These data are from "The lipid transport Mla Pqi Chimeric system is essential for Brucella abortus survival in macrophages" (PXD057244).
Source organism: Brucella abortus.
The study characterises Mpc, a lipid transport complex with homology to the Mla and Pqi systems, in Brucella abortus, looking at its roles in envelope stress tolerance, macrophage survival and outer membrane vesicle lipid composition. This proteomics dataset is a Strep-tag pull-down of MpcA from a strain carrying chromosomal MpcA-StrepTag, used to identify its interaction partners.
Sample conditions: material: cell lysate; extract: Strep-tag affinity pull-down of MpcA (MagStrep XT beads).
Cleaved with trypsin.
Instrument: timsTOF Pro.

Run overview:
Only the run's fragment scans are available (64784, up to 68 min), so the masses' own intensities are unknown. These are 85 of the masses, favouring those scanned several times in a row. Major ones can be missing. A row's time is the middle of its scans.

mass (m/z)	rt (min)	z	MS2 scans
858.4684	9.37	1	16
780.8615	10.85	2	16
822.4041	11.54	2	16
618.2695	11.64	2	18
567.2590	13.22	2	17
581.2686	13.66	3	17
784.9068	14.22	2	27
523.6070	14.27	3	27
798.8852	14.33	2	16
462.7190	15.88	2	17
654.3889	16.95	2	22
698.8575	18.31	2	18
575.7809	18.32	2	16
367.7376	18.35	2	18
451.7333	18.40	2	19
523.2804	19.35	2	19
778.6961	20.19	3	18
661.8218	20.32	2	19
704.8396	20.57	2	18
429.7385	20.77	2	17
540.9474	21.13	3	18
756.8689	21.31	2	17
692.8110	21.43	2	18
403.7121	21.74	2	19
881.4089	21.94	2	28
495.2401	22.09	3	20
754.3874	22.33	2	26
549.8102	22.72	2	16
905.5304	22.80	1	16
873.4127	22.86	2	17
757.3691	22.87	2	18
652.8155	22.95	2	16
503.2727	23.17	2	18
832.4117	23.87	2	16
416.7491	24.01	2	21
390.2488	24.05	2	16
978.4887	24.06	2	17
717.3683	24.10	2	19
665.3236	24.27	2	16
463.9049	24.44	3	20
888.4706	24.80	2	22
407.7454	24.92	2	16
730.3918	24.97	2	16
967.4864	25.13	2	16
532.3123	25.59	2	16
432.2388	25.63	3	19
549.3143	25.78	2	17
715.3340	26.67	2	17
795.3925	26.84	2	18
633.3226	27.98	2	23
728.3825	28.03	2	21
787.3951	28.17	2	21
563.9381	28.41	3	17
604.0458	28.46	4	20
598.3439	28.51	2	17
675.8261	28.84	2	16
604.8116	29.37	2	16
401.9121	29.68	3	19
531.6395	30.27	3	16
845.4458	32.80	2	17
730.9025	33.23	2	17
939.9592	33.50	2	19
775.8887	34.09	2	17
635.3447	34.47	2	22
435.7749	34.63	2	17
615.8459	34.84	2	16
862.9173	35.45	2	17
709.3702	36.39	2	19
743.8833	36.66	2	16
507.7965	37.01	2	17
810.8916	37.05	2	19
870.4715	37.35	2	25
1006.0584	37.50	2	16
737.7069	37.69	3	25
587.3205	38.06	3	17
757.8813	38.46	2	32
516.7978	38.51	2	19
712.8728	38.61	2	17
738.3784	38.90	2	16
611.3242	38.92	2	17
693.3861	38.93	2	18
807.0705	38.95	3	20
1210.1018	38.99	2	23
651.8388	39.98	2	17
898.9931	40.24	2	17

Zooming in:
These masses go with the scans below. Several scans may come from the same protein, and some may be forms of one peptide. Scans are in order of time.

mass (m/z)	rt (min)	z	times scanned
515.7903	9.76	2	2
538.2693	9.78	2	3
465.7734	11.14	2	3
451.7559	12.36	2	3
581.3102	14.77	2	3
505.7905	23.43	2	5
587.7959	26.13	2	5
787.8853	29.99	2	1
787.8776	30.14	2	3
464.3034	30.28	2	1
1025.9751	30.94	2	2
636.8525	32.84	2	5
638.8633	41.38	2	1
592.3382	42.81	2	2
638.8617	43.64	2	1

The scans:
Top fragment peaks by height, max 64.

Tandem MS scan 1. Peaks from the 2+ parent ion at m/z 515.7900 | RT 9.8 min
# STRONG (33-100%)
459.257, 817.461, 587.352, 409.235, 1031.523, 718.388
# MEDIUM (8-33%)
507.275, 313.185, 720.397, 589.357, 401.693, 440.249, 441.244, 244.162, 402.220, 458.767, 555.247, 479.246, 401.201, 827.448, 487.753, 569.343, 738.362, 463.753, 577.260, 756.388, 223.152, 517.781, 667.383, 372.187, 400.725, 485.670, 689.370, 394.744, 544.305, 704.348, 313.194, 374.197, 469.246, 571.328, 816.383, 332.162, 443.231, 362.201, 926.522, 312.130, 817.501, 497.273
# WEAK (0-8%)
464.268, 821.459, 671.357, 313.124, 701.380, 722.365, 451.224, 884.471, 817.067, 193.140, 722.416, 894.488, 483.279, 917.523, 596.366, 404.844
Peak identities:
  362.201 y3 +SQK
  459.257 y4 +P
  587.352 y5 +K
  718.388 y6 +M
  817.461 y7 +V
  409.235 y7(2+)
  458.767 y8(2+) +V
  313.185 b3 +NVV
  884.471 b8
  441.244 y4-18
  569.343 y5-18
  400.725 y7-17(2+)
  507.275 parent-17(2+)
Likeliest peptide: NVVMKPSQK 99%
From: Multifunctional fusion protein (cysNC, Q57FI4)

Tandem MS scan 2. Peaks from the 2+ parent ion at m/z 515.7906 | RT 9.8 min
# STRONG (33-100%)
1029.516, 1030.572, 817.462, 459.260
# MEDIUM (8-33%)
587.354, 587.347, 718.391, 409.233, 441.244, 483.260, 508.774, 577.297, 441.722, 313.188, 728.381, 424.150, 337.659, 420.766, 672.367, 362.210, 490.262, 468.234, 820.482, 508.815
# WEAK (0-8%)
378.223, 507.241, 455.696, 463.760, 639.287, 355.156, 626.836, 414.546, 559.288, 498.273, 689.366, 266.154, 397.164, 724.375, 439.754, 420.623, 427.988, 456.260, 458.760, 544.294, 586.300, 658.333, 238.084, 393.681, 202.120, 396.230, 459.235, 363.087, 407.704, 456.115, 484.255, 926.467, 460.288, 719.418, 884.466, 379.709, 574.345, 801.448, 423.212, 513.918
The same precursor as scan 1 and at about the same time. Shared peaks include scan 1's b8, y3, y4, y5, y6, y7, y7(2+) and y8(2+).
Peak identities:
  362.210 y3 +SQK
  459.260 y4 +P
  587.354 y5 +K
  718.391 y6 +M
  817.462 y7 +V
  409.233 y7(2+)
  458.760 y8(2+) +V
  313.188 b3 +NVV
  884.466 b8
  441.244 y4-18
  1030.572 parent
Likeliest peptide: NVVMKPSQK 99%
From: Multifunctional fusion protein (cysNC, Q57FI4)

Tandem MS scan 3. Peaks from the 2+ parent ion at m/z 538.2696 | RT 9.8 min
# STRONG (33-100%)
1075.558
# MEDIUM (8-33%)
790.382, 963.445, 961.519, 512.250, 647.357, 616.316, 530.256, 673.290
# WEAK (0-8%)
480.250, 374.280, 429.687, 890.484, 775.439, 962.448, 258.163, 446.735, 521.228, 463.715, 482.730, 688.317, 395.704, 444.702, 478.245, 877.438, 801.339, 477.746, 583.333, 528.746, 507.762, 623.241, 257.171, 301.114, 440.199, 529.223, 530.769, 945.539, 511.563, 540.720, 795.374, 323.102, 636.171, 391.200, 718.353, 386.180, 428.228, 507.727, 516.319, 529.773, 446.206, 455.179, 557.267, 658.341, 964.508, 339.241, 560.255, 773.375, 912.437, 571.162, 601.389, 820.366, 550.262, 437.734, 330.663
Peak identities: -
Likeliest peptide: no confident match

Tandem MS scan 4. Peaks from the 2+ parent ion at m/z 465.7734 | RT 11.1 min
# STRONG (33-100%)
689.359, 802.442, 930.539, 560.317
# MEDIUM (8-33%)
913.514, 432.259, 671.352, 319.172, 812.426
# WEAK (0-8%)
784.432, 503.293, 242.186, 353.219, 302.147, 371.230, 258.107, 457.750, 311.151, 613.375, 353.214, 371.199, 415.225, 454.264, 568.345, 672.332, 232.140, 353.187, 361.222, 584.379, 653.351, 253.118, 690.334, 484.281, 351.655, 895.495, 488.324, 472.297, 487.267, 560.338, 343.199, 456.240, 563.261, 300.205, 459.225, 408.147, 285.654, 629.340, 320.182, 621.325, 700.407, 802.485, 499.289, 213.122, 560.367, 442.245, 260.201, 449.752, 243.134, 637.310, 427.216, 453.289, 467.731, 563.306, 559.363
Peak identities:
  232.140 y2 +GR
  319.172 y3 +S
  432.259 y4 +I
  503.293 y5 +A
  560.317 y6 +G
  689.359 y7 +E
  802.442 y8 +L
  242.186 b2 +KL
  371.230 b3 +E
  499.289 b5 +GA
  302.147 y3-17
  415.225 y4-17
  671.352 y7-18
  672.332 y7-17
  784.432 y8-18
  353.219 b3-18
  930.539 parent
  243.134 internal-LE
  258.107 internal-EGA
Likeliest peptide: KLEGAISGR 99%
From: 1-(5-phosphoribosyl)-5-[(5-phosphoribosylamino)methylideneamino] imidazole-4-carboxamide isomerase (hisA, Q57AH4)

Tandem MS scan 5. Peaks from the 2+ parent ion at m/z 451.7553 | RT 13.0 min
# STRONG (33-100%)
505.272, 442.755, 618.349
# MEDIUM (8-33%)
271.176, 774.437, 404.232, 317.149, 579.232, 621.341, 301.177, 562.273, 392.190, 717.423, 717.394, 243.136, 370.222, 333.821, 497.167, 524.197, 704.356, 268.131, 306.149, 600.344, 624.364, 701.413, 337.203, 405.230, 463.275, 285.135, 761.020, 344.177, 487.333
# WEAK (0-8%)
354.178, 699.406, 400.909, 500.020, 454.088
Peak identities:
  404.232 y3 +QTR
  505.272 y4 +T
  618.349 y5 +L
  717.423 y6 +V
  774.437 y7 +G
  600.344 y5-18
  699.406 y6-18
  268.131 b3-17
  442.755 parent-18(2+)
Likeliest peptide: QGVLTQTR 99%
From: Multifunctional fusion protein (cysNC, Q57FI4)

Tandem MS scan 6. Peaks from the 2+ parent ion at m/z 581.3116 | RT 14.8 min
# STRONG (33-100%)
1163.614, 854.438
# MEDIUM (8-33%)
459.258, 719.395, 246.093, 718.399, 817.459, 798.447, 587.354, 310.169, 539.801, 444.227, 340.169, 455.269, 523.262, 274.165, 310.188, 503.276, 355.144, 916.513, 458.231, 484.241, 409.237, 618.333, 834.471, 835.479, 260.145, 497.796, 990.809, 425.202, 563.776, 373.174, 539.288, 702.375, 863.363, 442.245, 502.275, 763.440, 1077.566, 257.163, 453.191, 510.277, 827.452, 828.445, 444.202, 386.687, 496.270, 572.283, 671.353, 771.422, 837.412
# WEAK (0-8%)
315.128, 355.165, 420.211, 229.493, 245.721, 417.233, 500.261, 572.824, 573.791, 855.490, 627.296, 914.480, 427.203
Compared with scan 2, the neutral mass is about 131.04 Da heavier. Shared peaks include scan 2's y4, y5, y6, y7 and y7(2+). Moved by the same mass: scan 2's b3 to 444.227 (b4 here).
Peak identities:
  459.258 y4
  587.354 y5 +K
  718.399 y6 +M
  817.459 y7 +V
  409.237 y7(2+)
  916.513 y8 +V
  246.093 b2 +MN
  444.227 b4 +VV
  257.163 y2-18
  427.203 b4-17
Likeliest peptide: MNVVMKPSQK 99%
From: Multifunctional fusion protein (cysNC, Q57FI4)

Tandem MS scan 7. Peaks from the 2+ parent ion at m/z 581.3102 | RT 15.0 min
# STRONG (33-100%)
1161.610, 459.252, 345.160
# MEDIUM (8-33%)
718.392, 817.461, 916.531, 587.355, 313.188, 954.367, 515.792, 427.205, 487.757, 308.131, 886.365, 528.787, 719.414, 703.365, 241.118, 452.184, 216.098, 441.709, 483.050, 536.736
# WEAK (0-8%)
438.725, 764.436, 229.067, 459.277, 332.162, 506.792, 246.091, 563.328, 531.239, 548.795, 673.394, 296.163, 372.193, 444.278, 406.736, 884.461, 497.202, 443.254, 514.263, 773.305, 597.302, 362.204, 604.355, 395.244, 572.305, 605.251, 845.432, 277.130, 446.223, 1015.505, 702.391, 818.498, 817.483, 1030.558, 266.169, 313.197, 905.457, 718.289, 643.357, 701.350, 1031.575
Same precursor as scan 6 and at about the same time. Recurring here: scan 6's b2, y4, y5, y6, y7 and y8.
Peak identities:
  362.204 y3 +SQK
  459.252 y4 +P
  587.355 y5 +K
  718.392 y6 +M
  817.461 y7 +V
  916.531 y8 +V
  515.792 y9(2+) +N
  246.091 b2 +MN
  345.160 b3 +V
  703.365 b6 +VMK
  1015.505 b9 +PSQ
  229.067 b2-17
  427.205 b4-17
  572.305 parent-18(2+)
  1161.610 parent
  216.098 internal-SQ
  313.188 internal-NVV
Likeliest peptide: MNVVMKPSQK 99%
From: Multifunctional fusion protein (cysNC, Q57FI4)

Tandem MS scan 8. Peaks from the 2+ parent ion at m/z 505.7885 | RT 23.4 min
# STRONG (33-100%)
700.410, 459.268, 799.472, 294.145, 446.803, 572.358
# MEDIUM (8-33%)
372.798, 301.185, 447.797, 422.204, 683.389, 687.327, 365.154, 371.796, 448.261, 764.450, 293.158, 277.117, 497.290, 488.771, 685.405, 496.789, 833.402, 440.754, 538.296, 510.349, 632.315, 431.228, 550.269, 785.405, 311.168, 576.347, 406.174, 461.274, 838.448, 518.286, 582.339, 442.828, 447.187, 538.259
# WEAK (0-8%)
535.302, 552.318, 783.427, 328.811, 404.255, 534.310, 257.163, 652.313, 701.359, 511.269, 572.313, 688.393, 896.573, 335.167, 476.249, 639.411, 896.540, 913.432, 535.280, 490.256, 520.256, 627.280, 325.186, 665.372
Peak identities:
  459.268 y5
  572.358 y6 +L
  700.410 y7 +Q
  799.472 y8 +V
  896.540 y9 +P
  311.168 b3 +NPV
  552.318 b5 +QL
  683.389 y7-17
  293.158 b3-18
  294.145 b3-17
  422.204 b4-17
  534.310 b5-18
  535.280 b5-17
  496.789 parent-18(2+)
  325.186 internal-PVQ
  497.290 parent-18(2+) iso1
Likeliest peptide: NPVQLGGGIR 99%
From: 1-(5-phosphoribosyl)-5-[(5-phosphoribosylamino)methylideneamino] imidazole-4-carboxamide isomerase (hisA, Q57AH4)

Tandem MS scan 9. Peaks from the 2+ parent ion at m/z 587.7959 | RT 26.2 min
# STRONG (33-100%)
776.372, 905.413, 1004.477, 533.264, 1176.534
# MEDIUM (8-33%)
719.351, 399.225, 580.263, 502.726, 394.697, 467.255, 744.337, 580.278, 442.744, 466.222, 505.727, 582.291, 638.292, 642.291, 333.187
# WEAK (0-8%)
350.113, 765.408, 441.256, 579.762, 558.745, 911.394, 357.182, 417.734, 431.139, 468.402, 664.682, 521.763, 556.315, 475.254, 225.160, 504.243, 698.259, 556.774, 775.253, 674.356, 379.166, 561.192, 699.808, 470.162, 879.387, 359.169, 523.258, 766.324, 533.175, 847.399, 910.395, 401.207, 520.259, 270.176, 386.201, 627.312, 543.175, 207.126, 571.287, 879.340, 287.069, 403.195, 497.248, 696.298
Peak identities:
  333.187 y3 +ASR
  533.264 y5 +AE
  719.351 y6 +W
  776.372 y7 +G
  905.413 y8 +E
  1004.477 y9 +V
  399.225 b4
Likeliest peptide: VAVEGWAEASR 99%
From: 1-(5-phosphoribosyl)-5-[(5-phosphoribosylamino)methylideneamino] imidazole-4-carboxamide isomerase (hisA, Q57AH4)

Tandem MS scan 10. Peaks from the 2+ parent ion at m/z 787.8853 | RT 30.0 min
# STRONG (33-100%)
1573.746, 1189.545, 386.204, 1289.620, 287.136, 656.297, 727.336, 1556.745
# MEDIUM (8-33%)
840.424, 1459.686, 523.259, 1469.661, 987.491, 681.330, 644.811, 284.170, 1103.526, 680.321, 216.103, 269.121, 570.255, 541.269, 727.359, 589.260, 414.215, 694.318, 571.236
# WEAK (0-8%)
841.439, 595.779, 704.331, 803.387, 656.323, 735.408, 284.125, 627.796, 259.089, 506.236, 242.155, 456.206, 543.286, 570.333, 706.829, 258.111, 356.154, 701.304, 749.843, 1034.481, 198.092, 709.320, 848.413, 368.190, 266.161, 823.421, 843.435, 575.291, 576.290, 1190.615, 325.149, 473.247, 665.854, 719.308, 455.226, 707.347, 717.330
Peak identities:
  284.170 y2 +HK
  541.269 y4 +QE
  656.297 y5 +D
  727.336 y6 +A
  840.424 y7 +L
  987.491 y8 +F
  1189.545 y10 +SD
  644.811 y11(2+) +V
  680.321 y12(2+) +A
  287.136 b3 +NTA
  386.204 b4 +V
  848.413 b8
  1034.481 b10 +AD
  266.161 y2-18
  523.259 y4-18
  709.320 y6-18
  269.121 b3-18
  368.190 b4-18
  455.226 b5-18
  456.206 b5-17
  570.255 b6-18
  571.236 b6-17
  717.330 b7-18
Likeliest peptide: NTAVSDFLADQEHK 90%
From: Multifunctional fusion protein (cysNC, Q57FI4)

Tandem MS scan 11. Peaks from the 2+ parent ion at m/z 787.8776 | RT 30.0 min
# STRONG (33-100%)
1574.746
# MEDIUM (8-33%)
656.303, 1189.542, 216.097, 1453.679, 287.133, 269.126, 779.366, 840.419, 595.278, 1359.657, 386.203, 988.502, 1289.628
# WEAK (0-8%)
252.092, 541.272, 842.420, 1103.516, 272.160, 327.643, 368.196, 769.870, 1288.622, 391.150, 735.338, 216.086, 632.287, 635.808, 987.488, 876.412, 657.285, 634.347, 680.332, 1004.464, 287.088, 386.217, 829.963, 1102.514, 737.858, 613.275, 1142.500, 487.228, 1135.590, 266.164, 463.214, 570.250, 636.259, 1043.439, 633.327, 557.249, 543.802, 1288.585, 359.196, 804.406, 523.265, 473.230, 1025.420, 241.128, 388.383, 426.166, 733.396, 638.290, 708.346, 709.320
Same precursor as scan 10 and at about the same time. Recurring here: scan 10's b3, b4, y4, y5, y7, y8, y10 and y12(2+).
Peak identities:
  541.272 y4
  656.303 y5 +D
  840.419 y7 +LA
  987.488 y8 +F
  1102.514 y9 +D
  1189.542 y10 +S
  595.278 y10(2+)
  1288.622 y11 +V
  1359.657 y12 +A
  680.332 y12(2+)
  216.097 b2 +NT
  287.133 b3 +A
  386.203 b4 +V
  473.230 b5 +S
  735.338 b7 +DF
  523.265 y4-18
  638.290 y5-18
  709.320 y6-18
  635.808 y11-18(2+)
  269.126 b3-18
  368.196 b4-18
  570.250 b6-18
  779.366 parent-17(2+)
  1574.746 parent
  272.160 internal-TAV
  1289.628 y11 iso1
Likeliest peptide: NTAVSDFLADQEHK 99%
From: Multifunctional fusion protein (cysNC, Q57FI4)

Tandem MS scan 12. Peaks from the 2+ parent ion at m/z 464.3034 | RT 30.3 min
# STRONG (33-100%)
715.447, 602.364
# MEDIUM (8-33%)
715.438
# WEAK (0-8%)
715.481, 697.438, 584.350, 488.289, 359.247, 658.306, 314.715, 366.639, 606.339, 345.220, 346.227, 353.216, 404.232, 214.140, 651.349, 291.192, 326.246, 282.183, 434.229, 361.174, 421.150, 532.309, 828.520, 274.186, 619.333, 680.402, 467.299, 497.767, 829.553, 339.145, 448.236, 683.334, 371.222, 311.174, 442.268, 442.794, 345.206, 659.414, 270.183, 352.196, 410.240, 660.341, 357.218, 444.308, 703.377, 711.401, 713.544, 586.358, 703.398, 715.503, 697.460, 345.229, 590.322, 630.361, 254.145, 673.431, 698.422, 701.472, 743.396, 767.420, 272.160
Peak identities:
  274.186 y2 +VR
  345.220 y3 +A
  602.364 y6 +GTV
  715.447 y7 +L
  828.520 y8 +I
  326.246 b3 +VIL
  214.140 y4-17(2+)
  584.350 y6-18
  697.438 y7-18
  698.422 y7-17
  272.160 internal-LGT
Likeliest peptide: VILGTVAVR 99%
From: 1-(5-phosphoribosyl)-5-[(5-phosphoribosylamino)methylideneamino] imidazole-4-carboxamide isomerase (hisA, Q57AH4)

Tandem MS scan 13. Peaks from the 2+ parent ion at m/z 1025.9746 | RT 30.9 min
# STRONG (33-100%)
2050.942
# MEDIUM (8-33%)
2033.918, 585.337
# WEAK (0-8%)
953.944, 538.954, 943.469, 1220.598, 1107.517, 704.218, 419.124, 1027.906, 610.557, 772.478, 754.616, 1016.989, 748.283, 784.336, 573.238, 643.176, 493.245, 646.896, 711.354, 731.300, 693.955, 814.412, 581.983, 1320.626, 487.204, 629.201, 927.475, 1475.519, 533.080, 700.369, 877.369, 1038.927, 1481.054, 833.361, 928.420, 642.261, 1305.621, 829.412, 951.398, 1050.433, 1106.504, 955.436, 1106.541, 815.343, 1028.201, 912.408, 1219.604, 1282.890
Peak identities:
  585.337 y6
  700.369 y7 +D
  829.412 y8 +E
  1106.504 y10 +YN
  1219.604 y11 +I
  1320.626 y12 +T
  731.300 b7
  642.261 b6-18
  928.420 b9-17
  2050.942 parent
Likeliest peptide: LGDMDQATIYNEDPAAQAK 90%
From: 1-(5-phosphoribosyl)-5-[(5-phosphoribosylamino)methylideneamino] imidazole-4-carboxamide isomerase (hisA, Q57AH4)

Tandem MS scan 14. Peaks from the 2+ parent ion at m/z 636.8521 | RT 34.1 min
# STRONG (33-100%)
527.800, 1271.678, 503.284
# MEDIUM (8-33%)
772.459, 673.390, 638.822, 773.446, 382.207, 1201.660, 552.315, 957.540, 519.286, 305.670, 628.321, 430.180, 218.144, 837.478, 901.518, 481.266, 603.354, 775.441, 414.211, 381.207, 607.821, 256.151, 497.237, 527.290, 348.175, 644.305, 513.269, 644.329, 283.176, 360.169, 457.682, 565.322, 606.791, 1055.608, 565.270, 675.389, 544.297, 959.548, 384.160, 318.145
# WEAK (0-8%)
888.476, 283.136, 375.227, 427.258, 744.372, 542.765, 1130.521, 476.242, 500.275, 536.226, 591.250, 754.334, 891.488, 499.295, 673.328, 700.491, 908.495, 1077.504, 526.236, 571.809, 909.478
Peak identities:
  503.284 y5
  673.390 y7 +AV
  772.459 y8 +V
  957.540 y10 +GQ
  527.800 y11(2+) +P
  1201.660 y12 +F
  519.286 y11-17(2+)
  382.207 internal-PGQV
  552.315 internal-PGQVAV
Likeliest peptide: AFPGQVAVGIDAK 99%
From: 1-(5-phosphoribosyl)-5-[(5-phosphoribosylamino)methylideneamino] imidazole-4-carboxamide isomerase (hisA, Q57AH4)

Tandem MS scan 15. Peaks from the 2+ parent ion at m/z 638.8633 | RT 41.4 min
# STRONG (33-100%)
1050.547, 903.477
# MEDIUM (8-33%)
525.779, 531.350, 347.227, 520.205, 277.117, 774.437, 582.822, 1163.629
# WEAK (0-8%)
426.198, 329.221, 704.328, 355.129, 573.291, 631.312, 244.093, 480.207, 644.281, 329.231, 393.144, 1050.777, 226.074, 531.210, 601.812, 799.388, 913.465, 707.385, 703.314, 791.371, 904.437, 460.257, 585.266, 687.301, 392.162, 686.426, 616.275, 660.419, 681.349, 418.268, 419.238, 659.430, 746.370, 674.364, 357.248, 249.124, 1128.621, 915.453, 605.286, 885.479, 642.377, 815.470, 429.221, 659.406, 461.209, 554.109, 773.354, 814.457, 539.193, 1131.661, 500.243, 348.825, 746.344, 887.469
Peak identities:
  347.227 y3 +SLK
  418.268 y4 +A
  531.350 y5 +L
  659.406 y6 +Q
  774.437 y7 +D
  903.477 y8 +E
  1050.547 y9 +F
  525.779 y9(2+)
  1163.629 y10 +I
  746.370 b6
  329.221 y3-18
  642.377 y6-17
  885.479 y8-18
  913.465 b8-17
  244.093 internal-DQ
  249.124 internal-FE-28
  277.117 internal-FE
  520.205 internal-FEDQ
Likeliest peptide: LIFEDQLASLK 99%
From: Multifunctional fusion protein (cysNC, Q57FI4)

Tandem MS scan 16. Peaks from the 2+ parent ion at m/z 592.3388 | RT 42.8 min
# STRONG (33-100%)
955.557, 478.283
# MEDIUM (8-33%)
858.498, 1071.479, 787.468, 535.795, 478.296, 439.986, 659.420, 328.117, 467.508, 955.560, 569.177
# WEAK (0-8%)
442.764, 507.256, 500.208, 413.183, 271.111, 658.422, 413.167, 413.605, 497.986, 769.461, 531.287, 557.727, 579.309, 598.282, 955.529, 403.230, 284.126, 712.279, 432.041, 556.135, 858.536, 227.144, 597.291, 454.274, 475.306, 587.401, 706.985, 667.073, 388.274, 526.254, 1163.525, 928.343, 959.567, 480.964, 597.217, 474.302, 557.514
Peak identities:
  474.302 y4
  658.422 y6 +AL
  787.468 y7 +E
  858.498 y8 +A
  955.557 y9 +P
  478.283 y9(2+)
  535.795 y10(2+) +D
  526.254 b5
  597.291 b6 +A
  769.461 y7-18
  284.126 internal-DPA
  413.167 internal-DPAE
Likeliest peptide: IDPAEALSVLR 99%
From: 1-(5-phosphoribosyl)-5-[(5-phosphoribosylamino)methylideneamino] imidazole-4-carboxamide isomerase (hisA, Q57AH4)

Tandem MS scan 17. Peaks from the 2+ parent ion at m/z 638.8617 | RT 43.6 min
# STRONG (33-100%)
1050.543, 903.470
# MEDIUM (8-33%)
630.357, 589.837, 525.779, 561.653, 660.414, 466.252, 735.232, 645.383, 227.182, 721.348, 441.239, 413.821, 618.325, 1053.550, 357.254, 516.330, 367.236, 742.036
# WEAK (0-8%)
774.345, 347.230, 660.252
The same precursor as scan 15, but 2 min later. Shared peaks include scan 15's y3, y8, y9 and y9(2+).
Peak identities:
  347.230 y3 +SLK
  903.470 y8
  1050.543 y9 +F
  525.779 y9(2+)
  618.325 b5
  630.357 parent-17(2+)
Likeliest peptide: LIFEDQLASLK 90%
From: Multifunctional fusion protein (cysNC, Q57FI4)

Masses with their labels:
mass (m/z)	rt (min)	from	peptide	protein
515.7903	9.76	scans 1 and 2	NVVMKPSQK	cysNC
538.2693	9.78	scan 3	unknown	-
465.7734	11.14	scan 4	KLEGAISGR	hisA
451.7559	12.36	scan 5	QGVLTQTR	cysNC
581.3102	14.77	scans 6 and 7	MNVVMKPSQK	cysNC
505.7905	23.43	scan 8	NPVQLGGGIR	hisA
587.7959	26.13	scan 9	VAVEGWAEASR	hisA
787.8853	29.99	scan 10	NTAVSDFLADQEHK	cysNC
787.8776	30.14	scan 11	NTAVSDFLADQEHK	cysNC
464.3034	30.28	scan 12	VILGTVAVR	hisA
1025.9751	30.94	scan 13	LGDMDQATIYNEDPAAQAK	hisA
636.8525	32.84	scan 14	AFPGQVAVGIDAK	hisA
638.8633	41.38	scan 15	LIFEDQLASLK	cysNC
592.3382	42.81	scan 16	IDPAEALSVLR	hisA
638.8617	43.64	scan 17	LIFEDQLASLK	cysNC

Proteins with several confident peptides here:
- Scans 1, 2, 5, 6, 7, 10, 11, 15 and 17: 5 peptides of Multifunctional fusion protein (cysNC, Q57FI4). These scans cover residues 1-24, 52-62 and 141-148 of its 644 residues.
- Scans 4, 8, 9, 12, 13, 14 and 16: 7 peptides of 1-(5-phosphoribosyl)-5-[(5-phosphoribosylamino)methylideneamino] imidazole-4-carboxamide isomerase (hisA, Q57AH4). These scans cover residues 19-37, 75-84, 100-108, 119-131, 135-145, 215-223 and 230-240 of its 243 residues.